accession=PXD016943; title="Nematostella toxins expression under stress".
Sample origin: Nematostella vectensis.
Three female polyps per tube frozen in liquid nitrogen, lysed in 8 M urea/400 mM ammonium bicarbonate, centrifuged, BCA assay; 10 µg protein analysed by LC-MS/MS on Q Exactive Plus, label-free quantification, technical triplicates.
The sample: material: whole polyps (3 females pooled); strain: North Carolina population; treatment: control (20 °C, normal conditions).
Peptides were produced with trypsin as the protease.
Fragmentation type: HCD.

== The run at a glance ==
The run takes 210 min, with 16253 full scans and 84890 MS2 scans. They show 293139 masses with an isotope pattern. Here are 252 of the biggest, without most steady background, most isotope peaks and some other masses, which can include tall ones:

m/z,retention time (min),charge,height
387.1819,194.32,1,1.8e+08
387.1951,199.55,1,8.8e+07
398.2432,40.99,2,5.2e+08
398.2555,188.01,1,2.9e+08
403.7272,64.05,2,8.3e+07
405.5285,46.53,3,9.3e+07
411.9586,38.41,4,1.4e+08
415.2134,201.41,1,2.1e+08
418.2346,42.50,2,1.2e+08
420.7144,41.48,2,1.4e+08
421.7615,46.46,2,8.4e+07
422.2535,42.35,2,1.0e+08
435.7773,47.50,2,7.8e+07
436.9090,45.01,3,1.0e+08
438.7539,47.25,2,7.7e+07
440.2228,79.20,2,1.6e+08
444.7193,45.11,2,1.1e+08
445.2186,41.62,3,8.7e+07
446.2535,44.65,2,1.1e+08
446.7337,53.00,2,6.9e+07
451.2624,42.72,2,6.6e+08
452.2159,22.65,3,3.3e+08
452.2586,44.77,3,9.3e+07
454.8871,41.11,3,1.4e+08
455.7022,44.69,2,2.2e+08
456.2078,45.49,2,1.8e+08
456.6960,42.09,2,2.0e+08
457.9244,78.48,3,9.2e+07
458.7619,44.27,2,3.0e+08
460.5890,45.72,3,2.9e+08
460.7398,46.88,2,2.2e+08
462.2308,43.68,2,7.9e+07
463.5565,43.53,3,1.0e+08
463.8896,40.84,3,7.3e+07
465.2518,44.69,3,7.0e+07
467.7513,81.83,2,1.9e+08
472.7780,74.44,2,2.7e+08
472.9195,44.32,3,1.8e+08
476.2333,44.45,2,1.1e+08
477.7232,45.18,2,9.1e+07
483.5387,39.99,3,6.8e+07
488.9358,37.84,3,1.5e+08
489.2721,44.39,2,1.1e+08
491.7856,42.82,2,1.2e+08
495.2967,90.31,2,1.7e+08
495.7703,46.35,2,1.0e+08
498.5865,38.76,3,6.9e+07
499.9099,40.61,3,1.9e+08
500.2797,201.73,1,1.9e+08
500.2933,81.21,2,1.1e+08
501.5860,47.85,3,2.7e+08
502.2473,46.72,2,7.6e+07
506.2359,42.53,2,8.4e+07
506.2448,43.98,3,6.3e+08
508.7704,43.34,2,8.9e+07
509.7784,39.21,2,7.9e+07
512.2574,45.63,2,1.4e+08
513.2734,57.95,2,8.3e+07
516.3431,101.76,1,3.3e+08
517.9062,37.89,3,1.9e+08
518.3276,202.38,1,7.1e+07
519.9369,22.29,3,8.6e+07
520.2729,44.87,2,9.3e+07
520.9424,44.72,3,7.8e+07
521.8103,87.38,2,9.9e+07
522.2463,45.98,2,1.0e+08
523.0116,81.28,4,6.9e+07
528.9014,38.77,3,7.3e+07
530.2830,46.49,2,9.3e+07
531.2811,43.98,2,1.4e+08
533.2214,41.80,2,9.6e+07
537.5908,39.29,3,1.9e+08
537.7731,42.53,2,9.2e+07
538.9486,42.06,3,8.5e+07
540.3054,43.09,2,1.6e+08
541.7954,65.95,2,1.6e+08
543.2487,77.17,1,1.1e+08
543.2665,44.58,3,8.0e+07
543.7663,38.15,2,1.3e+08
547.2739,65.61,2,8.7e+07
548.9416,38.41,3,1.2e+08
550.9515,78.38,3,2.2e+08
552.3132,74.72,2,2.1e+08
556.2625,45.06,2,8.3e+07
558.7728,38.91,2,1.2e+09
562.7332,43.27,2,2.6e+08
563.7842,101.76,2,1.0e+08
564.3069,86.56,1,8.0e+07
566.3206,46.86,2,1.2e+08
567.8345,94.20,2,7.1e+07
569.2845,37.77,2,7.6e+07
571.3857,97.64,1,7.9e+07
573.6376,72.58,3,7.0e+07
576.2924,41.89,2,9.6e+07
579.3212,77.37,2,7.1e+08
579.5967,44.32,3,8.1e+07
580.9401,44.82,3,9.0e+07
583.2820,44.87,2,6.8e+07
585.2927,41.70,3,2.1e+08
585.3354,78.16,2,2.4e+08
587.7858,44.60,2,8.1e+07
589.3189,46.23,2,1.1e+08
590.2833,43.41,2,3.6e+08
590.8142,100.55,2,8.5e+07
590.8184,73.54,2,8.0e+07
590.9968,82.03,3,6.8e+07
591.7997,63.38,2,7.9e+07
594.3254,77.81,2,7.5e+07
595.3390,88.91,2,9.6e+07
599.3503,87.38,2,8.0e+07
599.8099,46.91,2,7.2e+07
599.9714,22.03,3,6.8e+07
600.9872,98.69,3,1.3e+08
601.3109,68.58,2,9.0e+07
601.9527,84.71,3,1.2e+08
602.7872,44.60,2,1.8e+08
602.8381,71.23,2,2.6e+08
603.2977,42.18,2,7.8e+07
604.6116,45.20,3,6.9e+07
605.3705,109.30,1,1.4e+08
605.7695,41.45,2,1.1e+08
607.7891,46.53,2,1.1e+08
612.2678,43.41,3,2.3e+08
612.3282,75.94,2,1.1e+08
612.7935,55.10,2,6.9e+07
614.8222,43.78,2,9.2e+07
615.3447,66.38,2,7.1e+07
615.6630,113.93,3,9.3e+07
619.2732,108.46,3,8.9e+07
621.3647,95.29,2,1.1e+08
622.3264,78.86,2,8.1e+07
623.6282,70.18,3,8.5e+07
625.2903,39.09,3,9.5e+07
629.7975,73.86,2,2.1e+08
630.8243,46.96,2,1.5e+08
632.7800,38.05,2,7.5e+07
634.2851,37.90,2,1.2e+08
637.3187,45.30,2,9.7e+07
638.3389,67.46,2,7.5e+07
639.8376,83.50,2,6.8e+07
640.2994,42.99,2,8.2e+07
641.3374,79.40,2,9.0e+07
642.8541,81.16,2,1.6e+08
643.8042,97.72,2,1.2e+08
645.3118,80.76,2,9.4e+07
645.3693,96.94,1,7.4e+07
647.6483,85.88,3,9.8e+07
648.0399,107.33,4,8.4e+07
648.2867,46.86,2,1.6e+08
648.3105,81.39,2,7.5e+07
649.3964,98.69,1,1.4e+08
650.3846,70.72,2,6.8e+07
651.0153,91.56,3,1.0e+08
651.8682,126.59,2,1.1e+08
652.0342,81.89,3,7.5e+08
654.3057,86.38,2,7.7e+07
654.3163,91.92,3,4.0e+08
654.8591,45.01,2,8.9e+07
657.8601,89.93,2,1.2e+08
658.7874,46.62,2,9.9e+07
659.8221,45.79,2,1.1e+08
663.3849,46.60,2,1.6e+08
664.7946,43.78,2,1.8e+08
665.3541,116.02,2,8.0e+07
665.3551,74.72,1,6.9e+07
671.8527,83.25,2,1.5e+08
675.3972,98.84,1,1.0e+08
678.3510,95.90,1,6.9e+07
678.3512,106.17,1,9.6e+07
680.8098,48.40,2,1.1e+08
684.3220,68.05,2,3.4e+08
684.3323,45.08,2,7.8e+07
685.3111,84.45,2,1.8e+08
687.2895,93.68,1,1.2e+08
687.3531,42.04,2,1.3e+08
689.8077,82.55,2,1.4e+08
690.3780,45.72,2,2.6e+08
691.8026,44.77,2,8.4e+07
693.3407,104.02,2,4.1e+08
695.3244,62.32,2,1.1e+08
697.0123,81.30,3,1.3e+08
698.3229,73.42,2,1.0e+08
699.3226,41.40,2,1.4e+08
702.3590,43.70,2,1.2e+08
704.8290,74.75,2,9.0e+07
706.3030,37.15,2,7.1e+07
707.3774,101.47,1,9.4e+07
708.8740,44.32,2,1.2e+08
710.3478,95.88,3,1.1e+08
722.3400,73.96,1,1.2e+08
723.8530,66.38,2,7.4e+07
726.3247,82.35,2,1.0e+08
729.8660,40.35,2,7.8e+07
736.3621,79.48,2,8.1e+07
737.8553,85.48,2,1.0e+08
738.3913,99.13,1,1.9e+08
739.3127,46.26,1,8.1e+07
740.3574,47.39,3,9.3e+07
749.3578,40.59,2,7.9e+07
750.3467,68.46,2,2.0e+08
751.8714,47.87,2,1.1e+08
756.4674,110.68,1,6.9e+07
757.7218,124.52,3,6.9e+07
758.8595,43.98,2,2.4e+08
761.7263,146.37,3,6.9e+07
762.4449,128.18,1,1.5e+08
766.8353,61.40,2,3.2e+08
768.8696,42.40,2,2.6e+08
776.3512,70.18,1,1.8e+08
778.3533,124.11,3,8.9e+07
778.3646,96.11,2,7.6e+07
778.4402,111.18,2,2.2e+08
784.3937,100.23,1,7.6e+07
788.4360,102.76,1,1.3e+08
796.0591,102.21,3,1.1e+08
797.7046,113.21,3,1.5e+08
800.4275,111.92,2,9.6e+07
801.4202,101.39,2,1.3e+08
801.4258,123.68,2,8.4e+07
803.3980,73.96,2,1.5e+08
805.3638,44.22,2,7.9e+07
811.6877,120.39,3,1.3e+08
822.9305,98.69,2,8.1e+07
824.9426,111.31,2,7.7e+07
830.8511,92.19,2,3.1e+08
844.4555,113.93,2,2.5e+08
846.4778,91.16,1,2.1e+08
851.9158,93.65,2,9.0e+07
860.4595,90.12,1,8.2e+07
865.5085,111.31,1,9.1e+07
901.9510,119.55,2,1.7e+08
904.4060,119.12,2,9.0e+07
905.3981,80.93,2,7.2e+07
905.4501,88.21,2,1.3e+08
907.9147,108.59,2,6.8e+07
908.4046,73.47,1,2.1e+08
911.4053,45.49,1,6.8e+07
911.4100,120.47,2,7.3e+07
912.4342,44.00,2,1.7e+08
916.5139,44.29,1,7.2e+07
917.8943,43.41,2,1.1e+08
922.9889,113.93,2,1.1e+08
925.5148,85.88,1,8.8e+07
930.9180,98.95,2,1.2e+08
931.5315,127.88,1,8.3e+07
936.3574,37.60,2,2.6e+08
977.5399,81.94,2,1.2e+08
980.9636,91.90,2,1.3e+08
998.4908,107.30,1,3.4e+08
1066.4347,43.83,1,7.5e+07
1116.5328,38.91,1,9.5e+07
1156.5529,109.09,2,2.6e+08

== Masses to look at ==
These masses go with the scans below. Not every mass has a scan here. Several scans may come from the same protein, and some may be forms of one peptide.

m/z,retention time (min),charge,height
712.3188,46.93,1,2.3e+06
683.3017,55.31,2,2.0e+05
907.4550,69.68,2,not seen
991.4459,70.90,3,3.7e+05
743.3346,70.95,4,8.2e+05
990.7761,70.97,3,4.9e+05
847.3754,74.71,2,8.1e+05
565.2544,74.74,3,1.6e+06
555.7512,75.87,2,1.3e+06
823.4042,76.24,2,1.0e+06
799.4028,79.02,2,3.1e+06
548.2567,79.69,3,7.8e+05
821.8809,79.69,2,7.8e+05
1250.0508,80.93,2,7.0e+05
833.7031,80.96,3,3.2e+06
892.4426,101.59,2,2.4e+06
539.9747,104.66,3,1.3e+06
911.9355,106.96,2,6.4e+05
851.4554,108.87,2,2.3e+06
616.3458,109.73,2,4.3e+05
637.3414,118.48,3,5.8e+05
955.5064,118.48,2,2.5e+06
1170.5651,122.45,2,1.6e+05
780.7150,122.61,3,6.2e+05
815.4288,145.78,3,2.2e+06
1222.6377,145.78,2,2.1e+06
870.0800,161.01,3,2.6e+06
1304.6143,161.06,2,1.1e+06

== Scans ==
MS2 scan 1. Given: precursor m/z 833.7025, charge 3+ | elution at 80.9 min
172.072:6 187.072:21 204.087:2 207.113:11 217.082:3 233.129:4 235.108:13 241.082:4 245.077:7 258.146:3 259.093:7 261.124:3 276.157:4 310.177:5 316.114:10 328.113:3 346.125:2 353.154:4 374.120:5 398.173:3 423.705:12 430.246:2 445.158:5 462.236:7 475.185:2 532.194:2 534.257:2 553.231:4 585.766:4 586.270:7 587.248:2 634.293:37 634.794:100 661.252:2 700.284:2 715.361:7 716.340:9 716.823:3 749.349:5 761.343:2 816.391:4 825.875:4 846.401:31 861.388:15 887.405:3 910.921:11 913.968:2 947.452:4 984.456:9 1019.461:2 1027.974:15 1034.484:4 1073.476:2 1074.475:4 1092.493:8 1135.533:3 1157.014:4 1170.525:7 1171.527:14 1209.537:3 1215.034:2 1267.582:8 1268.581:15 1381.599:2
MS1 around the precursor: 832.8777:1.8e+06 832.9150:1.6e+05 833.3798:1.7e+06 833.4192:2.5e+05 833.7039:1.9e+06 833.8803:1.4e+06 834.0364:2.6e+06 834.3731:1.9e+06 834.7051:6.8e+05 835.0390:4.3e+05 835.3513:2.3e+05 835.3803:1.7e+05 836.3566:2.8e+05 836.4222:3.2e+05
Candidate: ADEESFVAERDDTSTPGTEWEK
Conf.: confident
Source protein: Clathrin light chain (NEMVEDRAFT_v1g175828, A7SZR4)
Fragment annotation:
276.157	y2 +EK
462.236	y3 +W
749.349	y6 +GTE
846.401	y7 +P
423.705	y7++
947.452	y8 +T
1034.484	y9 +S
1135.533	y10 +T
761.343	y13++ +RDD
825.875	y14++ +E
861.388	y15++ +A
910.921	y16++ +V
984.456	y17++ +F
1027.974	y18++ +S
1092.493	y19++ +E
1157.014	y20++ +E
187.072	b2 +AD
316.114	b3 +E
445.158	b4 +E
532.194	b5 +S
258.146	y2-H2O
1019.461	y18-NH3++
661.252	b6-H2O
328.113	internal EES-H2O
346.125	internal EES
374.120	internal DEE
Apparently also in the isolation window: SFYPPGEGDGPMGPTR (2+, m/z 832.88): b2 235.108, b3 398.173, y7 715.361, y9 887.405, y11 1073.476, y12 1170.525, y13 1267.582

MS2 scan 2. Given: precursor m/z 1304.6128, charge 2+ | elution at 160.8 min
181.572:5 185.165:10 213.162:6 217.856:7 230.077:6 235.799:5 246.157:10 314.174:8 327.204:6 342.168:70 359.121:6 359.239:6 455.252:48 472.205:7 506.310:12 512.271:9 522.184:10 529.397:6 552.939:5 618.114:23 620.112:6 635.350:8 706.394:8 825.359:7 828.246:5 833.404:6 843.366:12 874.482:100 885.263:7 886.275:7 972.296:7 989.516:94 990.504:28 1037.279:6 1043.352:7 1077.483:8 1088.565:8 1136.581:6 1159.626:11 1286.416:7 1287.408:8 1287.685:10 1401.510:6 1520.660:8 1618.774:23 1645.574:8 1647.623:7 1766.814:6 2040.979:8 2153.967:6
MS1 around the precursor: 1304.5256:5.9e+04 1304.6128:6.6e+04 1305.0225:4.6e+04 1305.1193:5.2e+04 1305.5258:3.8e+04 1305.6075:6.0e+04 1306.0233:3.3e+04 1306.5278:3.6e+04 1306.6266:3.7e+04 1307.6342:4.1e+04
Candidate: (+42.01)-ADLLGDDTFSDEQAVDPAAEFLAR
Conf.: confident
Source protein: Clathrin light chain (NEMVEDRAFT_v1g175828, A7SZR4)
Fragment annotation:
246.157	y2 +AR
359.239	y3 +L
506.310	y4 +F
635.350	y5 +E
706.394	y6 +A
874.482	y8 +PA
989.516	y9 +D
1088.565	y10 +V
1159.626	y11 +A
1287.685	y12 +Q
1618.774	y15 +SDE
2153.967	y20
342.168	b3 +(+42.01)-ADL
455.252	b4 +L
512.271	b5 +G
843.366	b8 +DDT
1077.483	b10 +FS
1520.660	b14
825.359	b8-H2O
314.174	a3

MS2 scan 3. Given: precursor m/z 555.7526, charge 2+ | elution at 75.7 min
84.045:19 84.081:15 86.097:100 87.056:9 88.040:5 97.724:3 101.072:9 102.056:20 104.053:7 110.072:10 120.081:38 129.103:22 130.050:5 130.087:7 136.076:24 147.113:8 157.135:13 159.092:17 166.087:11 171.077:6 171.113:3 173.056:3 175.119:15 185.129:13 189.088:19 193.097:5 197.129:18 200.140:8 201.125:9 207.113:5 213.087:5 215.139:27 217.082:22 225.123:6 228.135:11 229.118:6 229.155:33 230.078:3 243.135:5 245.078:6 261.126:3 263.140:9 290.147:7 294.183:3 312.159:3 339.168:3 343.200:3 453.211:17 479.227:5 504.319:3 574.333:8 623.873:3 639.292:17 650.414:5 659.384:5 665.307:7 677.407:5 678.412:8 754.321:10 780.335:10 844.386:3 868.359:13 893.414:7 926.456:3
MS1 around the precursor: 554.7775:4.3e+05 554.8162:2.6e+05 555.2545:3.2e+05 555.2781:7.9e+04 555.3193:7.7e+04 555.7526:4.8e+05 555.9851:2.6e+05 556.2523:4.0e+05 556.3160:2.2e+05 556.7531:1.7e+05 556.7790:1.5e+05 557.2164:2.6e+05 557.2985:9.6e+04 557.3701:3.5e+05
Candidate: ELNDWYDR
Conf.: confident
Source protein: Clathrin light chain (NEMVEDRAFT_v1g175828, A7SZR4)
Fragment annotation:
175.119	y1 +R
290.147	y2 +D
453.211	y3 +Y
639.292	y4 +W
754.321	y5 +D
868.359	y6 +N
243.135	b2 +EL
225.123	b2-H2O
339.168	b3-H2O
102.056	a1
215.139	a2
84.045	imm E-H2O
86.097	imm L/I
87.056	imm N
88.040	imm D
136.076	imm Y
159.092	imm W

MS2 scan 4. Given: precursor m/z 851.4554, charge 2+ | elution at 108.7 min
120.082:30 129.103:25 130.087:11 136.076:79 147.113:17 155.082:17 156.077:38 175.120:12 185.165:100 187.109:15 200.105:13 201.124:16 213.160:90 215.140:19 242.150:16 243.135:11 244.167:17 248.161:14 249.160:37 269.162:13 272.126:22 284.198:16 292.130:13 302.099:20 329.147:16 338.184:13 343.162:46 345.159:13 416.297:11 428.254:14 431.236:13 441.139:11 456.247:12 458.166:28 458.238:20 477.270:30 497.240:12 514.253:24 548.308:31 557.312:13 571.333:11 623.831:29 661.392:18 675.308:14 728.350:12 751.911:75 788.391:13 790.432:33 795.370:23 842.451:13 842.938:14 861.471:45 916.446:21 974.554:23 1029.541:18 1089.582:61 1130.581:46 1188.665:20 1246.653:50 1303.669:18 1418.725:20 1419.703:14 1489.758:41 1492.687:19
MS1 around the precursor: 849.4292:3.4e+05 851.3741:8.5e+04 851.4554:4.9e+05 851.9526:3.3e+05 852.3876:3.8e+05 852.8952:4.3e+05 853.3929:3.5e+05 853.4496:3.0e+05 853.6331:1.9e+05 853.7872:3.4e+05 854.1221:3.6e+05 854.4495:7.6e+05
Candidate: VLADDVDLAELATQTK
Conf.: confident
Source protein: Vesicle-fusing ATPase (NEMVEDRAFT_v1g171134, A7SJ74)
Fragment annotation:
147.113	y1 +K
248.161	y2 +T
477.270	y4 +TQ
548.308	y5 +A
661.392	y6 +L
790.432	y7 +E
861.471	y8 +A
431.236	y8++
974.554	y9 +L
1089.582	y10 +D
1303.669	y12 +DV
1489.758	y14 +AD
213.160	b2 +VL
284.198	b3 +A
514.253	b5 +DD
728.350	b7 +VD
129.103	y1-H2O
130.087	y1-NH3
185.165	a2
842.451	p-H2O++
842.938	p-NH3++
215.140	internal EL-CO
243.135	internal EL
302.099	internal ADD

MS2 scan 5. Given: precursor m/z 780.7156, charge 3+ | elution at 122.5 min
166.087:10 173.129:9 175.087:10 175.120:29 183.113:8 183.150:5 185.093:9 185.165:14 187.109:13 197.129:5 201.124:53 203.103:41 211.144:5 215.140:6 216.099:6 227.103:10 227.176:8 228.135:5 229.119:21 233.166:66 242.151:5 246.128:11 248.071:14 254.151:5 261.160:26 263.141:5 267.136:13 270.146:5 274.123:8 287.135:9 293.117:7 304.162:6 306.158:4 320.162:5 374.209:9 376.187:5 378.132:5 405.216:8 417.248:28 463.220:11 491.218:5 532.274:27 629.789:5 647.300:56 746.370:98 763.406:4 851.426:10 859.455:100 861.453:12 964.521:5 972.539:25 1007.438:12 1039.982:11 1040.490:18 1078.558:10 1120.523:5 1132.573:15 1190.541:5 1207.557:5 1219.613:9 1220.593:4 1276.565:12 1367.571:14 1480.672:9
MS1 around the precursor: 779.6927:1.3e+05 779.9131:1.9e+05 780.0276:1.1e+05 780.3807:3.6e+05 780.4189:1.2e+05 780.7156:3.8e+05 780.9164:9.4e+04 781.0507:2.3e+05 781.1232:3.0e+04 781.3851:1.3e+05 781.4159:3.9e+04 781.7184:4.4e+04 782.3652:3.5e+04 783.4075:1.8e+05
Candidate: IFDDADKSDLSC(+57.02)IIVDDIER selected as M+1
Conf.: confident
Source protein: Vesicle-fusing ATPase (NEMVEDRAFT_v1g171134, A7SJ74)
Fragment annotation:
175.120	y1 +R
304.162	y2 +E
417.248	y3 +I
532.274	y4 +D
647.300	y5 +D
746.370	y6 +V
859.455	y7 +I
972.539	y8 +I
1132.573	y9 +C(+57.02)
1219.613	y10 +S
1039.982	y18++
261.160	b2 +IF
376.187	b3 +D
491.218	b4 +D
1007.438	b9
1120.523	b10 +L
1207.557	b11 +S
1367.571	b12 +C(+57.02)
1480.672	b13 +I
287.135	y2-NH3
1190.541	b11-NH3
233.166	a2
463.220	a4
173.129	internal LS-CO
183.113	internal LS-H2O
201.124	internal LS
227.176	internal II
229.119	internal DL
246.128	internal C(+57.02)I-CO
248.071	internal SC(+57.02)
274.123	internal C(+57.02)I
378.132	internal FDD
1040.490	y18++ isotope

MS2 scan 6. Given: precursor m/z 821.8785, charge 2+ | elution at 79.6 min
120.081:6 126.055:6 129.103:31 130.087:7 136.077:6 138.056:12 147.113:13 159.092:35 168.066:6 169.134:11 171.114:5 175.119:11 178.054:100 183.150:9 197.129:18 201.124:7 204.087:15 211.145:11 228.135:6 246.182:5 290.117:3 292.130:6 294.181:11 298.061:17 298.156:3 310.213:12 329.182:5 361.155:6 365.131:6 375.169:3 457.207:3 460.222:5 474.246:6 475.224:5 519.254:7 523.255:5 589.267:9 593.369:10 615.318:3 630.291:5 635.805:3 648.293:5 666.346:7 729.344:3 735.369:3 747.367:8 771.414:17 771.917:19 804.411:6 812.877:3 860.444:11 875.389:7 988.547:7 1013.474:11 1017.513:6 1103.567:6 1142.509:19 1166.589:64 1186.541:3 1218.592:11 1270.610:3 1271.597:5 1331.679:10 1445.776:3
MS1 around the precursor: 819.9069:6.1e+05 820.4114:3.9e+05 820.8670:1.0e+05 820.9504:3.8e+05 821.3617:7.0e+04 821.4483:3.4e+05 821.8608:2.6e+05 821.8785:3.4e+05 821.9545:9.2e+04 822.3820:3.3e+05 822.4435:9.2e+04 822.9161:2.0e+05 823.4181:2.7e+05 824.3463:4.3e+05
Candidate: DAWKEYDSC(+57.02)ELVK
Conf.: confident
Source protein: S-formylglutathione hydrolase (NEMVEDRAFT_v1g243067, A7S5U3)
Fragment annotation:
147.113	y1 +K
246.182	y2 +V
735.369	y6
1013.474	y8 +YD
1142.509	y9 +E
1270.610	y10 +K
635.805	y10++
630.291	b5
129.103	y1-H2O
130.087	y1-NH3
812.877	p-H2O++
136.077	imm Y
159.092	imm W

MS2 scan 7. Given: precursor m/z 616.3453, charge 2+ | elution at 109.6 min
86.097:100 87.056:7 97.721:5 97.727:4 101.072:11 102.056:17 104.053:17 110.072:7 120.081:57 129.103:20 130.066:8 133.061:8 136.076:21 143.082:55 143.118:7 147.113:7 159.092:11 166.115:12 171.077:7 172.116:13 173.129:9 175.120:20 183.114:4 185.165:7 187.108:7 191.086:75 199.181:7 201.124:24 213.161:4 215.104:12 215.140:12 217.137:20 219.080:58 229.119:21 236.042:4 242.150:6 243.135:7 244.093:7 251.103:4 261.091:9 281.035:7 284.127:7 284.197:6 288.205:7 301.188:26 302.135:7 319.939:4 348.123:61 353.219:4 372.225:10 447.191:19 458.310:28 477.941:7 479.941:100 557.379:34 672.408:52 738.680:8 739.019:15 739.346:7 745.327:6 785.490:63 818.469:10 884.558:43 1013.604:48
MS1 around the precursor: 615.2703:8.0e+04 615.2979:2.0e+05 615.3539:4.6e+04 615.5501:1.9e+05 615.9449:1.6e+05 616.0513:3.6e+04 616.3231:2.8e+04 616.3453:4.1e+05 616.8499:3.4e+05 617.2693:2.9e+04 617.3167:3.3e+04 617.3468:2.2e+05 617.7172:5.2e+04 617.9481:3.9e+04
Candidate: SMEVIDVGLLR
Conf.: confident
Source protein: Vesicle-fusing ATPase (NEMVEDRAFT_v1g171134, A7SJ74)
Fragment annotation:
175.120	y1 +R
288.205	y2 +L
458.310	y4 +GL
557.379	y5 +V
672.408	y6 +D
785.490	y7 +I
884.558	y8 +V
1013.604	y9 +E
219.080	b2 +SM
348.123	b3 +E
447.191	b4 +V
191.086	a2
185.165	internal VI-CO
187.108	internal DV-CO
201.124	internal EV-CO
213.161	internal VI
215.104	internal DV
229.119	internal EV
261.091	internal ME
284.197	internal GLL
86.097	imm L/I
102.056	imm E
104.053	imm M

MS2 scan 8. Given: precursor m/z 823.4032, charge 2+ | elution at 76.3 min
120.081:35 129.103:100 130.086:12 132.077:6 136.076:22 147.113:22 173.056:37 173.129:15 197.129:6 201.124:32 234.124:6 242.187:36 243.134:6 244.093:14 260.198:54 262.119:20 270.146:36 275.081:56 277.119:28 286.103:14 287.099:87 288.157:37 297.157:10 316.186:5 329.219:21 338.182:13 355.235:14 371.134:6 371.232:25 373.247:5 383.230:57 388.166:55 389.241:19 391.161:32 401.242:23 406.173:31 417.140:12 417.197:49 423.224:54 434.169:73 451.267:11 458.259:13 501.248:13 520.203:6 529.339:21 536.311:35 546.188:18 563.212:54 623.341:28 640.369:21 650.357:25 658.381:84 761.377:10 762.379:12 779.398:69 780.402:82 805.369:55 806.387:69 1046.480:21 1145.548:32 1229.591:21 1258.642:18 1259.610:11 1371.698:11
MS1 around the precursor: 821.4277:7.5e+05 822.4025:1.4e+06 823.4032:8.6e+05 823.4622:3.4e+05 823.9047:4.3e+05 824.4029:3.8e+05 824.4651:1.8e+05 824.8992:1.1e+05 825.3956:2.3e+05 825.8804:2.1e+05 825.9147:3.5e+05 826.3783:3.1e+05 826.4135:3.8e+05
Candidate: NC(+57.02)LIVNENDLNAEK
Conf.: probable
Source protein: Vesicle-fusing ATPase (NEMVEDRAFT_v1g171134, A7SJ74)
Fragment annotation:
147.113	y1 +K
1046.480	y9
1145.548	y10 +V
1258.642	y11 +I
1371.698	y12 +L
275.081	b2 +NC(+57.02)
388.166	b3 +L
501.248	b4 +I
129.103	y1-H2O
130.086	y1-NH3
371.134	b3-NH3

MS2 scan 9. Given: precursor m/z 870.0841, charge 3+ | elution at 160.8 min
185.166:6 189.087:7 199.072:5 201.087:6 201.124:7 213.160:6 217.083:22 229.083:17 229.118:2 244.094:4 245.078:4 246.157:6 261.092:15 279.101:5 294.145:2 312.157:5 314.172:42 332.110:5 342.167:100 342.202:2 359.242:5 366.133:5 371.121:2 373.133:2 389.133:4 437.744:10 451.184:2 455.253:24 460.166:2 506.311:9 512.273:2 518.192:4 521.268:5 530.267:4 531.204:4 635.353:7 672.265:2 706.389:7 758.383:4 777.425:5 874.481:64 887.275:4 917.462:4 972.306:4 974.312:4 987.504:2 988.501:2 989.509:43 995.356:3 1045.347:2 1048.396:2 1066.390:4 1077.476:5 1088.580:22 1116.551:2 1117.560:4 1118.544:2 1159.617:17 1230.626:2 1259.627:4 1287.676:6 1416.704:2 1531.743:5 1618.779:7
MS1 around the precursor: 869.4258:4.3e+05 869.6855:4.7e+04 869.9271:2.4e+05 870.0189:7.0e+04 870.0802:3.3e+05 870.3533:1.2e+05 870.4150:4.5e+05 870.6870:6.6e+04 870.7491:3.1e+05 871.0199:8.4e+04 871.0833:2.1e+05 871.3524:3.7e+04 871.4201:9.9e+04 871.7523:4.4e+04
The same neutral mass as scan 2, in a different charge state and at about the same time. Shared peaks include scan 2's y5, y6, y8, y9, y10, y11, y12 and y15.
Candidate: (+42.01)-ADLLGDDTFSDEQAVDPAAEFLAR
Conf.: confident
Source protein: Clathrin light chain (NEMVEDRAFT_v1g175828, A7SZR4)
Fragment annotation:
246.157	y2 +AR
359.242	y3 +L
506.311	y4 +F
635.353	y5 +E
706.389	y6 +A
777.425	y7 +A
874.481	y8 +P
437.744	y8++
989.509	y9 +D
1088.580	y10 +V
1159.617	y11 +A
1287.676	y12 +Q
1531.743	y14 +DE
1618.779	y15 +S
229.083	b2 +(+42.01)-AD
342.167	b3 +L
455.253	b4 +L
512.273	b5 +G
1077.476	b10
201.087	a2
314.172	a3
189.087	internal DT-CO
199.072	internal DT-H2O
201.124	internal DL-CO
217.083	internal DT
229.118	internal DL
245.078	internal DE
312.157	internal VDP
332.110	internal DDT
342.202	internal DLL
389.133	internal GDDT
451.184	internal DTFS
460.166	internal SDEQ

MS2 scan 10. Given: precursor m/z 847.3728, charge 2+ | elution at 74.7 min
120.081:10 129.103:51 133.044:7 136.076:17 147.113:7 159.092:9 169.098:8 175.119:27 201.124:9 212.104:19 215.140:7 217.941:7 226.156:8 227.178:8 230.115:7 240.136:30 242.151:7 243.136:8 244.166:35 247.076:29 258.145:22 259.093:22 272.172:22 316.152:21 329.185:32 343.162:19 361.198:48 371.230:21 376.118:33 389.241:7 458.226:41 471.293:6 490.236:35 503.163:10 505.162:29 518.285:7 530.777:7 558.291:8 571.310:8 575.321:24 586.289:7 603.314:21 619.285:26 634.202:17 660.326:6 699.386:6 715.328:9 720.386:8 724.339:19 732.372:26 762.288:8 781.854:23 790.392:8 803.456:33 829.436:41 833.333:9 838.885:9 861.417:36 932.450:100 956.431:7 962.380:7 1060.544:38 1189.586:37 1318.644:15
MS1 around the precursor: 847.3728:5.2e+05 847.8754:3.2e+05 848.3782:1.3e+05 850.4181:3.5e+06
Candidate: MDEEEKAEIEEWR
Conf.: probable
Source protein: Clathrin light chain (NEMVEDRAFT_v1g175828, A7SZR4)
Fragment annotation:
175.119	y1 +R
361.198	y2 +W
490.236	y3 +E
619.285	y4 +E
732.372	y5 +I
861.417	y6 +E
932.450	y7 +A
1060.544	y8 +K
530.777	y8++
1189.586	y9 +E
1318.644	y10 +E
724.339	y11++ +E
781.854	y12++ +D
247.076	b2 +MD
376.118	b3 +E
505.162	b4 +E
634.202	b5 +E
762.288	b6 +K
833.333	b7 +A
962.380	b8 +E
586.289	y9-H2O++
215.140	internal EI-CO
240.136	internal EK-H2O
243.136	internal EI
258.145	internal EK
259.093	internal EE
329.185	internal EKA
458.226	internal EEKA
503.163	internal DEEE
159.092	imm W

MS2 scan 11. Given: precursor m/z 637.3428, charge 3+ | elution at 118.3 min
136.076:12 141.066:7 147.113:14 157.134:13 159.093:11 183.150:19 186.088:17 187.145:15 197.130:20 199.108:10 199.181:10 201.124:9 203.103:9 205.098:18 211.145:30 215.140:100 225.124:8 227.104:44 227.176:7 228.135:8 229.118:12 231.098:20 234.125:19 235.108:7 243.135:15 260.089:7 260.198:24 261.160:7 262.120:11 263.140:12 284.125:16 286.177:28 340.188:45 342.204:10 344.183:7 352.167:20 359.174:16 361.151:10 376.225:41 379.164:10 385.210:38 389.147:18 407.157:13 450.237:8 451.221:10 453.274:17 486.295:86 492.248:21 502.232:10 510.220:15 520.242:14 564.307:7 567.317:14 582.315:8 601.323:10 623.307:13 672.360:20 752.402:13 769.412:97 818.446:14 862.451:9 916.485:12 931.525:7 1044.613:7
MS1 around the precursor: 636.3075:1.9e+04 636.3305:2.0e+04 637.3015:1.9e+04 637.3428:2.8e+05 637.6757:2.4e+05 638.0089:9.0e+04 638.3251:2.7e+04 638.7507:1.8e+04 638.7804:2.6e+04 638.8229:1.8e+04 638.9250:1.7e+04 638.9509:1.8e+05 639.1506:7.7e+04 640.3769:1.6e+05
Candidate: ELPELINANFPADPEIK
Conf.: confident
Source protein: S-formylglutathione hydrolase (NEMVEDRAFT_v1g243067, A7S5U3)
Fragment annotation:
147.113	y1 +K
260.198	y2 +I
486.295	y4 +PE
601.323	y5 +D
672.360	y6 +A
769.412	y7 +P
385.210	y7++
916.485	y8 +F
243.135	b2 +EL
340.188	b3 +P
582.315	b5 +EL
225.124	b2-H2O
451.221	b4-H2O
564.307	b5-H2O
215.140	a2
183.150	internal LP-CO
186.088	internal NA
199.108	internal PE-CO
199.181	internal LI-CO
211.145	internal LP
227.104	internal PE
227.176	internal LI
228.135	internal IN
234.125	internal NF-CO
262.120	internal NF
284.125	internal PAD
359.174	internal NFP
453.274	internal LPEL
510.220	internal PADPE
567.317	internal PELIN
623.307	internal PADPEI

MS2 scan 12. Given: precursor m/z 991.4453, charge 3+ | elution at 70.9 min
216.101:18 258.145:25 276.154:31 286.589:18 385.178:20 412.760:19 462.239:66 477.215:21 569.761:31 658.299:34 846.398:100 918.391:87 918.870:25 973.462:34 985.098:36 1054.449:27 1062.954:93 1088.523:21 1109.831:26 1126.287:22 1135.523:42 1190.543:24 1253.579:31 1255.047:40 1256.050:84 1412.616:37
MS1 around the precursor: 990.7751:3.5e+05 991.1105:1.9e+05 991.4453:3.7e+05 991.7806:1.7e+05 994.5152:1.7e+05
Candidate: NSNRADEESFVAERDDTSTPGTEWEK selected as M+2
Conf.: possible
Source protein: Clathrin light chain (NEMVEDRAFT_v1g175828, A7SZR4), if the peptide is right
Fragment annotation:
276.154	y2 +EK
462.239	y3 +W
846.398	y7
1135.523	y10 +TST
918.391	b16++
1062.954	b19++ +TST
1255.047	b23++
258.145	y2-H2O
1054.449	b19-NH3++
985.098	p-NH3+++

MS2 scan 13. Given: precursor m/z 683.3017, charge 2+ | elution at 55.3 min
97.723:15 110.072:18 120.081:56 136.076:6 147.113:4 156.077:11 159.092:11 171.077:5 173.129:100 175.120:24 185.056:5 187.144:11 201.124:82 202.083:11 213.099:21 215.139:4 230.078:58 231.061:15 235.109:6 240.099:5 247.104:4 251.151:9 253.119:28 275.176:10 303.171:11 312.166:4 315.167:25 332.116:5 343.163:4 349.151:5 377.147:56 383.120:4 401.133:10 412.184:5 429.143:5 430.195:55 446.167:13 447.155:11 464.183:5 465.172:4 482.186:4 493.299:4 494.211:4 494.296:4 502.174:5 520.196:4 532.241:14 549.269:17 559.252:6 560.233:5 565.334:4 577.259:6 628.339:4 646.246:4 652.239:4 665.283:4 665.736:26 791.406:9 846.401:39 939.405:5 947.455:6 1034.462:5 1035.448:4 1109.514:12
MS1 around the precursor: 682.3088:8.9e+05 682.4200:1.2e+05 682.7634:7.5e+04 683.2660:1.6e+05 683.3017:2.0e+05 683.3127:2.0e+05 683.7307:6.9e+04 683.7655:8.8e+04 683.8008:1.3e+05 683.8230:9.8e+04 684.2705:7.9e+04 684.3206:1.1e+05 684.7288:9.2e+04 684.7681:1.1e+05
Compared with scan 1, the neutral mass is about 1133.50 Da lighter. Recurring here: scan 1's y7, y8 and y9.
Candidate: DDTSTPGTEWEK
Conf.: probable
Source protein: Clathrin light chain (NEMVEDRAFT_v1g175828, A7SZR4)
Fragment annotation:
147.113	y1 +K
846.401	y7
947.455	y8 +T
1034.462	y9 +S
231.061	b2 +DD
520.196	b5 +TST
559.252	y10-H2O++
401.133	b4-H2O
502.174	b5-H2O
159.092	imm W

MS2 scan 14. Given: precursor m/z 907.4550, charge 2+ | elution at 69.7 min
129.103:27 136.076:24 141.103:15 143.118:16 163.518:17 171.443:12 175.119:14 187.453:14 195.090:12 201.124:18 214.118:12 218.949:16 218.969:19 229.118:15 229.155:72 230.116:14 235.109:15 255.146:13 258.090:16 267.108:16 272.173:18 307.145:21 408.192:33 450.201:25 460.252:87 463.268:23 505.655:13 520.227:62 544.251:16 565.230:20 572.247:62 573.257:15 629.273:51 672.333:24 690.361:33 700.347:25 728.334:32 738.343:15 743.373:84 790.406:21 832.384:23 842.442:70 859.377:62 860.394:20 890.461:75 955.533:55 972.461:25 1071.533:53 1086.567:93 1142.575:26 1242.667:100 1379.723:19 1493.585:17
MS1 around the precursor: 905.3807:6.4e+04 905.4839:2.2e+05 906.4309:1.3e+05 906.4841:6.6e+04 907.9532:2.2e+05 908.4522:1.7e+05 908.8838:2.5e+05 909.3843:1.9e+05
Candidate: YAAEHGVMIVAPDTSPR
Conf.: confident
Source protein: S-formylglutathione hydrolase (NEMVEDRAFT_v1g243067, A7S5U3)
Fragment annotation:
175.119	y1 +R
272.173	y2 +P
460.252	y4 +TS
672.333	y6 +PD
743.373	y7 +A
842.442	y8 +V
955.533	y9 +I
1086.567	y10 +M
1242.667	y12 +GV
1379.723	y13 +H
690.361	y13++
790.406	y15++ +AE
235.109	b2 +YA
572.247	b5 +AEH
629.273	b6 +G
728.334	b7 +V
859.377	b8 +M
972.461	b9 +I
1071.533	b10 +V
1142.575	b11 +A
255.146	y2-NH3
544.251	a5
700.347	a7
195.090	internal HG
267.108	internal EH
136.076	imm Y

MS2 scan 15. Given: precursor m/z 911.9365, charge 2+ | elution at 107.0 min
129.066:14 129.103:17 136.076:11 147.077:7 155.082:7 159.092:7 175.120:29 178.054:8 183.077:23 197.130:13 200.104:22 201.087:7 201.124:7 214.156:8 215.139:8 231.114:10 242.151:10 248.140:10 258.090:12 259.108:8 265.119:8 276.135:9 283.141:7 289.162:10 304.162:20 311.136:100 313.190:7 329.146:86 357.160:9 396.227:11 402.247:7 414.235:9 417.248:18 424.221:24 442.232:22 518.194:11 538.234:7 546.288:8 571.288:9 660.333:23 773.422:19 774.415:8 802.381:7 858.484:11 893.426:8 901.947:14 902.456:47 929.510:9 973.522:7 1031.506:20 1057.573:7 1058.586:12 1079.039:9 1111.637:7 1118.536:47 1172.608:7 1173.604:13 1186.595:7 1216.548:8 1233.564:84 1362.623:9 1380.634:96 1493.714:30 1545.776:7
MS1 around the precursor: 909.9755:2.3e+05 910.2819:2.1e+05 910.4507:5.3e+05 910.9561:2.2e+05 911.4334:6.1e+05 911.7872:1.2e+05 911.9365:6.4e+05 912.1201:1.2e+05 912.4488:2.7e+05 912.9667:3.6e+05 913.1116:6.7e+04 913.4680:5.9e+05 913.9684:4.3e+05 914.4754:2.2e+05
Candidate: EAQLFDSEELNEIER selected as M+1
Conf.: confident
Source protein: Vesicle-fusing ATPase (NEMVEDRAFT_v1g171134, A7SJ74)
Fragment annotation:
175.120	y1 +R
304.162	y2 +E
417.248	y3 +I
546.288	y4 +E
660.333	y5 +N
773.422	y6 +L
902.456	y7 +E
1031.506	y8 +E
1118.536	y9 +S
1233.564	y10 +D
1380.634	y11 +F
1493.714	y12 +L
201.087	b2 +EA
329.146	b3 +Q
442.232	b4 +L
1216.548	y10-NH3
1362.623	y11-H2O
802.381	y13-H2O++
183.077	b2-H2O
311.136	b3-H2O
424.221	b4-H2O
571.288	b5-H2O
414.235	a4
200.104	internal AQ
214.156	internal QL-CO
242.151	internal QL
313.190	internal AQL

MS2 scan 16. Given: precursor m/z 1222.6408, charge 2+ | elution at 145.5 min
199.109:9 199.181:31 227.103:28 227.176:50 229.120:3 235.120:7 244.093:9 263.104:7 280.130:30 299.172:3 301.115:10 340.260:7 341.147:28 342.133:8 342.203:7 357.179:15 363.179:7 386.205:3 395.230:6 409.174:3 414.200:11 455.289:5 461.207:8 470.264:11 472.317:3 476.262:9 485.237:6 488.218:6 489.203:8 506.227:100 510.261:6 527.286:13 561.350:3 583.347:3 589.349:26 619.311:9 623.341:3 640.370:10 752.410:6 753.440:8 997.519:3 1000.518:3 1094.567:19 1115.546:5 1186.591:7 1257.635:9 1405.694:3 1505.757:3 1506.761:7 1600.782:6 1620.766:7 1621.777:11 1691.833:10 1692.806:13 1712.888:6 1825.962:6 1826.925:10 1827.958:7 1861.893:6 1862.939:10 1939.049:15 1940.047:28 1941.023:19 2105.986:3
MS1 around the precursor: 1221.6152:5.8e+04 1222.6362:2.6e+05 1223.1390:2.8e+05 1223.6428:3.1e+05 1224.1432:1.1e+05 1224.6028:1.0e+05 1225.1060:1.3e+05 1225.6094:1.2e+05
Candidate: ILIDQGLADTFYPHQLLPENF
Conf.: confident
Source protein: S-formylglutathione hydrolase (NEMVEDRAFT_v1g243067, A7S5U3)
Fragment annotation:
280.130	y2 +NF
409.174	y3 +E
506.227	y4 +P
619.311	y5 +L
997.519	y8 +HQL
1094.567	y9 +P
1257.635	y10 +Y
1505.757	y12 +TF
1620.766	y13 +D
1691.833	y14 +A
1861.893	y16 +GL
227.176	b2 +IL
340.260	b3 +I
455.289	b4 +D
583.347	b5 +Q
640.370	b6 +G
1712.888	b15
1825.962	b16 +L
1939.049	b17 +L
263.104	y2-NH3
488.218	y4-H2O
489.203	y4-NH3
623.341	b6-NH3
199.181	a2
199.109	internal PE-CO
227.103	internal PE
229.120	internal ID
235.120	internal PH
244.093	internal DQ
299.172	internal QGL
301.115	internal DQG
341.147	internal PEN
342.203	internal LID
357.179	internal IDQ
363.179	internal PHQ
414.200	internal IDQG
470.264	internal LIDQ
476.262	internal PHQL
589.349	internal PHQLL
1621.777	y13 isotope
1940.047	b17 isotope

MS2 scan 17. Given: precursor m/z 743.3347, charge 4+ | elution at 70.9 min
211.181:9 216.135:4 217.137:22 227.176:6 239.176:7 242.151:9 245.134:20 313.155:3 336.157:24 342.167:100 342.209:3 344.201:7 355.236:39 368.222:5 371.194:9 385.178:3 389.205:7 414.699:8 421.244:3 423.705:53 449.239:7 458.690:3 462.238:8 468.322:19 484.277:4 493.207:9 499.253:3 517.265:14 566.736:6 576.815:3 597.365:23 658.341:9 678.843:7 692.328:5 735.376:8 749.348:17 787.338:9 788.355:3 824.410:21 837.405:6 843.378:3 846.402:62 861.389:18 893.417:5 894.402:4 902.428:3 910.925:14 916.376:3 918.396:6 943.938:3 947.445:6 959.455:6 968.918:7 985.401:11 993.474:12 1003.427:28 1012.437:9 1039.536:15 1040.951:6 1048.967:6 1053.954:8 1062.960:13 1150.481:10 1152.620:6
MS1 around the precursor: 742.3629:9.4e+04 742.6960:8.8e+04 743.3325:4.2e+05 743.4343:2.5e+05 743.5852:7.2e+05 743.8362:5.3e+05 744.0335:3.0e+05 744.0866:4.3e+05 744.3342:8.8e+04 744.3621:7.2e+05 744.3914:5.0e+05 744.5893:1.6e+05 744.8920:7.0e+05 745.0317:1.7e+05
Compared with scan 1, this peptide measures about 471.22 Da heavier. Shared peaks include that scan's y3, y6, y7, y7++, y8, y15++ and y16++. Shifted by that mass: scan 1's b3 to 787.338 (b7 here), b4 to 916.376 (b8 here).
Candidate: NSNRADEESFVAERDDTSTPGTEWEK
Conf.: probable
Source protein: Clathrin light chain (NEMVEDRAFT_v1g175828, A7SZR4)
Fragment annotation:
462.238	y3 +WEK
692.328	y5 +TE
749.348	y6 +G
846.402	y7 +P
423.705	y7++
947.445	y8 +T
861.389	y15++
910.925	y16++ +V
787.338	b7
916.376	b8 +E
458.690	b8++
1150.481	b10 +SF
918.396	b16++
968.918	b17++ +T
1012.437	b18++ +S
1062.960	b19++ +T
414.699	y7-H2O++
985.401	b9-H2O
493.207	b9-H2O++
566.736	b10-H2O++
1053.954	b19-H2O++

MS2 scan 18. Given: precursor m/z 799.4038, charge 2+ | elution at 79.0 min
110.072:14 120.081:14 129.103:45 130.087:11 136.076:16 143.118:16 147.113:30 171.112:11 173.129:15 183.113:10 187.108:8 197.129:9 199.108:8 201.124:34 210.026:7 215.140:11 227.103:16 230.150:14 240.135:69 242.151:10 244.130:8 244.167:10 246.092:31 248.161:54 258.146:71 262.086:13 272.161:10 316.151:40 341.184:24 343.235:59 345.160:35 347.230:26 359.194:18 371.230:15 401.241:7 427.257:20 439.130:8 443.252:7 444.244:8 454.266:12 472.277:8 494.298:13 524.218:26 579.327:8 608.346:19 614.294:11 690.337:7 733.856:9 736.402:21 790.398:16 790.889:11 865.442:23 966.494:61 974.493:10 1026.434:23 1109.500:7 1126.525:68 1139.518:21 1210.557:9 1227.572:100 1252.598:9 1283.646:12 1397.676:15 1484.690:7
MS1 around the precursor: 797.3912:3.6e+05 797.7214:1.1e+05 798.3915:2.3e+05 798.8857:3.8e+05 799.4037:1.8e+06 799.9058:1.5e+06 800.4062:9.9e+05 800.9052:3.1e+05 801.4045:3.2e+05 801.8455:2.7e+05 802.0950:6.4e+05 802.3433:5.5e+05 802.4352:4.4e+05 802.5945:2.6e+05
Candidate: LSGLTC(+57.02)TEQNFVTK
Conf.: confident
Source protein: S-formylglutathione hydrolase (NEMVEDRAFT_v1g243067, A7S5U3)
Fragment annotation:
147.113	y1 +K
248.161	y2 +T
347.230	y3 +V
494.298	y4 +F
608.346	y5 +N
736.402	y6 +Q
865.442	y7 +E
966.494	y8 +T
1126.525	y9 +C(+57.02)
1227.572	y10 +T
614.294	y10++
1397.676	y12 +GL
201.124	b2 +LS
258.146	b3 +G
371.230	b4 +L
472.277	b5 +T
129.103	y1-H2O
130.087	y1-NH3
1109.500	y9-NH3
690.337	y12-H2O++
733.856	y13-H2O++
183.113	b2-H2O
240.135	b3-H2O
454.266	b5-H2O
173.129	a2
230.150	a3
343.235	a4
790.398	p-H2O++
790.889	p-NH3++
143.118	internal GL-CO
171.112	internal GL
197.129	internal LT-H2O
215.140	internal LT
262.086	internal TC(+57.02)
272.161	internal GLT
359.194	internal SGLT
120.081	imm F

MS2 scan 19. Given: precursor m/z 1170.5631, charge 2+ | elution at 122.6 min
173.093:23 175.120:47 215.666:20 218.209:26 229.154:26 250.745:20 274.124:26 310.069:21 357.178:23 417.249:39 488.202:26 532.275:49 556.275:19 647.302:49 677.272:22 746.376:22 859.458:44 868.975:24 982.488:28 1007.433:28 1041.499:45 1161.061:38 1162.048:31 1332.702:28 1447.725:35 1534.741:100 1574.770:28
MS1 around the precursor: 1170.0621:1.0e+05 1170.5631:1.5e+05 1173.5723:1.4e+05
Candidate: IFDDADKSDLSC(+57.02)IIVDDIER selected as M+1
Conf.: confident
Source protein: Vesicle-fusing ATPase (NEMVEDRAFT_v1g171134, A7SJ74)
Fragment annotation:
175.120	y1 +R
417.249	y3 +IE
532.275	y4 +D
647.302	y5 +D
746.376	y6 +V
859.458	y7 +I
1332.702	y11
1447.725	y12 +D
1534.741	y13 +S
982.488	y17++
677.272	b6
1007.433	b9 +KSD
1161.061	p-H2O++
274.124	internal C(+57.02)I

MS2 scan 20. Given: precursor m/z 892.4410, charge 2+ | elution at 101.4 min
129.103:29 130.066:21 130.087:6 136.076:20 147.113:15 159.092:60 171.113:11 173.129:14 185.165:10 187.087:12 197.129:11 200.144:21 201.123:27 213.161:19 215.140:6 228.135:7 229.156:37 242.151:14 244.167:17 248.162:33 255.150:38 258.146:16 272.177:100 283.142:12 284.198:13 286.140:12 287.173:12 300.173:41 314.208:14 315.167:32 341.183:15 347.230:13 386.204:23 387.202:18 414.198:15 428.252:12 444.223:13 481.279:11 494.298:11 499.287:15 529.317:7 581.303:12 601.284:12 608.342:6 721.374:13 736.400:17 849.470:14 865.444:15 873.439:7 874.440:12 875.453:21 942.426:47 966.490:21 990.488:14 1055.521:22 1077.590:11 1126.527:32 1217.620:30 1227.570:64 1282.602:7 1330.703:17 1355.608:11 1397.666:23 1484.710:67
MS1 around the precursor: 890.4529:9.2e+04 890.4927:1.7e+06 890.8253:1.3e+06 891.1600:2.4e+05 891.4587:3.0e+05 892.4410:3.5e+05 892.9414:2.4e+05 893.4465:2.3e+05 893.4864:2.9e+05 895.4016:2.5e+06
Compared with scan 18, this peptide measures about 186.07 Da heavier. The peaks in common include that scan's y4, y5, y6, y7, y8, y9, y10 and y12. Moved by the same mass: that scan's b2 to 387.202 (b3 here), b3 to 444.223 (b4 here).
Candidate: WLSGLTC(+57.02)TEQNFVTK
Conf.: confident
Source protein: S-formylglutathione hydrolase (NEMVEDRAFT_v1g243067, A7S5U3)
Fragment annotation:
147.113	y1 +K
248.162	y2 +T
347.230	y3 +V
494.298	y4 +F
608.342	y5 +N
736.400	y6 +Q
865.444	y7 +E
966.490	y8 +T
1126.527	y9 +C(+57.02)
1227.570	y10 +T
1397.666	y12 +GL
1484.710	y13 +S
300.173	b2 +WL
387.202	b3 +S
444.223	b4 +G
129.103	y1-H2O
130.087	y1-NH3
272.177	a2
171.113	internal GL
173.129	internal LS-CO
197.129	internal LT-H2O
201.123	internal LS
215.140	internal LT
258.146	internal LSG
159.092	imm W

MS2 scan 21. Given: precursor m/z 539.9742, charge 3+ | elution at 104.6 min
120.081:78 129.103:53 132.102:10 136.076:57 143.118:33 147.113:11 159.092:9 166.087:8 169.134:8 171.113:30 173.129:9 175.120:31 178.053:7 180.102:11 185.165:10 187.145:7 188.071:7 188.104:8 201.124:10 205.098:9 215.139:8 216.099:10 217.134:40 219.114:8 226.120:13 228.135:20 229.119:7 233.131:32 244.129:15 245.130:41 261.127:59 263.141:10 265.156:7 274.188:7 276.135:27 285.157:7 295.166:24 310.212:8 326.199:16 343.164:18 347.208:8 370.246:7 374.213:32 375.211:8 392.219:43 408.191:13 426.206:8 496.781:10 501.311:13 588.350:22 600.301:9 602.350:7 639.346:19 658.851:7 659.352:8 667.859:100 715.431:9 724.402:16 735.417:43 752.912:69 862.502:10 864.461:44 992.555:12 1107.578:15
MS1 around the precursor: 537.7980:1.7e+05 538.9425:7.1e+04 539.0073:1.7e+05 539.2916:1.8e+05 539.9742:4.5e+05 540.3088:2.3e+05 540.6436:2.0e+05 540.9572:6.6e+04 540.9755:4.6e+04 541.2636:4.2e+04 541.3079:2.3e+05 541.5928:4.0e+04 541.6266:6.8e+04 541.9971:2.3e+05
Candidate: LGIGGLDKEFSNIVR
Conf.: confident
Source protein: Vesicle-fusing ATPase (NEMVEDRAFT_v1g171134, A7SJ74)
Fragment annotation:
175.120	y1 +R
274.188	y2 +V
501.311	y4 +NI
588.350	y5 +S
735.417	y6 +F
864.461	y7 +E
992.555	y8 +K
496.781	y8++
1107.578	y9 +D
639.346	y11++ +GL
667.859	y12++ +G
724.402	y13++ +I
752.912	y14++ +G
171.113	b2 +LG
370.246	y3-NH3
658.851	y12-H2O++
659.352	y12-NH3++
143.118	a2
201.124	internal LD-CO
228.135	internal NI
229.119	internal LD
244.129	internal DK
285.157	internal GIGG
343.164	internal GGLD
120.081	imm F

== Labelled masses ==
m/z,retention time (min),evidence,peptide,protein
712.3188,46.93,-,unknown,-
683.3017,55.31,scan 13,DDTSTPGTEWEK,Clathrin light chain (A7SZR4)
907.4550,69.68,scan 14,YAAEHGVMIVAPDTSPR,S-formylglutathione hydrolase (A7S5U3)
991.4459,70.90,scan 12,NSNRADEESFVAERDDTSTPGTEWEK selected as M+2 (uncertain),"Clathrin light chain (A7SZR4), if the peptide is right"
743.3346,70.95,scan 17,NSNRADEESFVAERDDTSTPGTEWEK,Clathrin light chain (A7SZR4)
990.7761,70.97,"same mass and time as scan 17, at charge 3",NSNRADEESFVAERDDTSTPGTEWEK,Clathrin light chain (A7SZR4)
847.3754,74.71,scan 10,MDEEEKAEIEEWR,Clathrin light chain (A7SZR4)
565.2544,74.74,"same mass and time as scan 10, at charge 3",MDEEEKAEIEEWR,Clathrin light chain (A7SZR4)
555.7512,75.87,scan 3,ELNDWYDR,Clathrin light chain (A7SZR4)
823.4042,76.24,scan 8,NC(+57.02)LIVNENDLNAEK,Vesicle-fusing ATPase (A7SJ74)
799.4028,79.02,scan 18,LSGLTC(+57.02)TEQNFVTK,S-formylglutathione hydrolase (A7S5U3)
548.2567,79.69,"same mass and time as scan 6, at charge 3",DAWKEYDSC(+57.02)ELVK,S-formylglutathione hydrolase (A7S5U3)
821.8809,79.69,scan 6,DAWKEYDSC(+57.02)ELVK,S-formylglutathione hydrolase (A7S5U3)
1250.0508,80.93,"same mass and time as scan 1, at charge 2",ADEESFVAERDDTSTPGTEWEK,Clathrin light chain (A7SZR4)
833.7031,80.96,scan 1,ADEESFVAERDDTSTPGTEWEK,Clathrin light chain (A7SZR4)
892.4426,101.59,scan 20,WLSGLTC(+57.02)TEQNFVTK,S-formylglutathione hydrolase (A7S5U3)
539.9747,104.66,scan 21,LGIGGLDKEFSNIVR,Vesicle-fusing ATPase (A7SJ74)
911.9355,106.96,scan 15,EAQLFDSEELNEIER selected as M+1,Vesicle-fusing ATPase (A7SJ74)
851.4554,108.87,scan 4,VLADDVDLAELATQTK,Vesicle-fusing ATPase (A7SJ74)
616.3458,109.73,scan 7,SMEVIDVGLLR,Vesicle-fusing ATPase (A7SJ74)
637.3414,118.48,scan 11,ELPELINANFPADPEIK,S-formylglutathione hydrolase (A7S5U3)
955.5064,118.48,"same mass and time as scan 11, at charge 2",ELPELINANFPADPEIK,S-formylglutathione hydrolase (A7S5U3)
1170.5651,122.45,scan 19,IFDDADKSDLSC(+57.02)IIVDDIER selected as M+1,Vesicle-fusing ATPase (A7SJ74)
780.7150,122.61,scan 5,IFDDADKSDLSC(+57.02)IIVDDIER selected as M+1,Vesicle-fusing ATPase (A7SJ74)
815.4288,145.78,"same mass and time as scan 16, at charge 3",ILIDQGLADTFYPHQLLPENF,S-formylglutathione hydrolase (A7S5U3)
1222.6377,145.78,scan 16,ILIDQGLADTFYPHQLLPENF,S-formylglutathione hydrolase (A7S5U3)
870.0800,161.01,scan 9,(+42.01)-ADLLGDDTFSDEQAVDPAAEFLAR,Clathrin light chain (A7SZR4)
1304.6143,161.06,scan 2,(+42.01)-ADLLGDDTFSDEQAVDPAAEFLAR,Clathrin light chain (A7SZR4)

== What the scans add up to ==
- Scans 1, 2, 3, 9, 10, 13 and 17: 6 peptides of Clathrin light chain (NEMVEDRAFT_v1g175828, A7SZR4). These scans cover residues 2-25, 102-114, 120-127 and 137-162 of its 198 residues. Scan 12 may belong here too.
- Scans 4, 5, 7, 8, 15, 19 and 21: 6 peptides of Vesicle-fusing ATPase (NEMVEDRAFT_v1g171134, A7SJ74). These scans cover residues 18-31, 151-161, 217-231, 418-433, 587-606 and 681-695 of its 743 residues.
- Scans 6, 11, 14, 16, 18 and 20: 6 peptides of S-formylglutathione hydrolase (NEMVEDRAFT_v1g243067, A7S5U3). These scans cover residues 50-64, 70-86, 127-143, 197-209 and 218-238 of its 279 residues.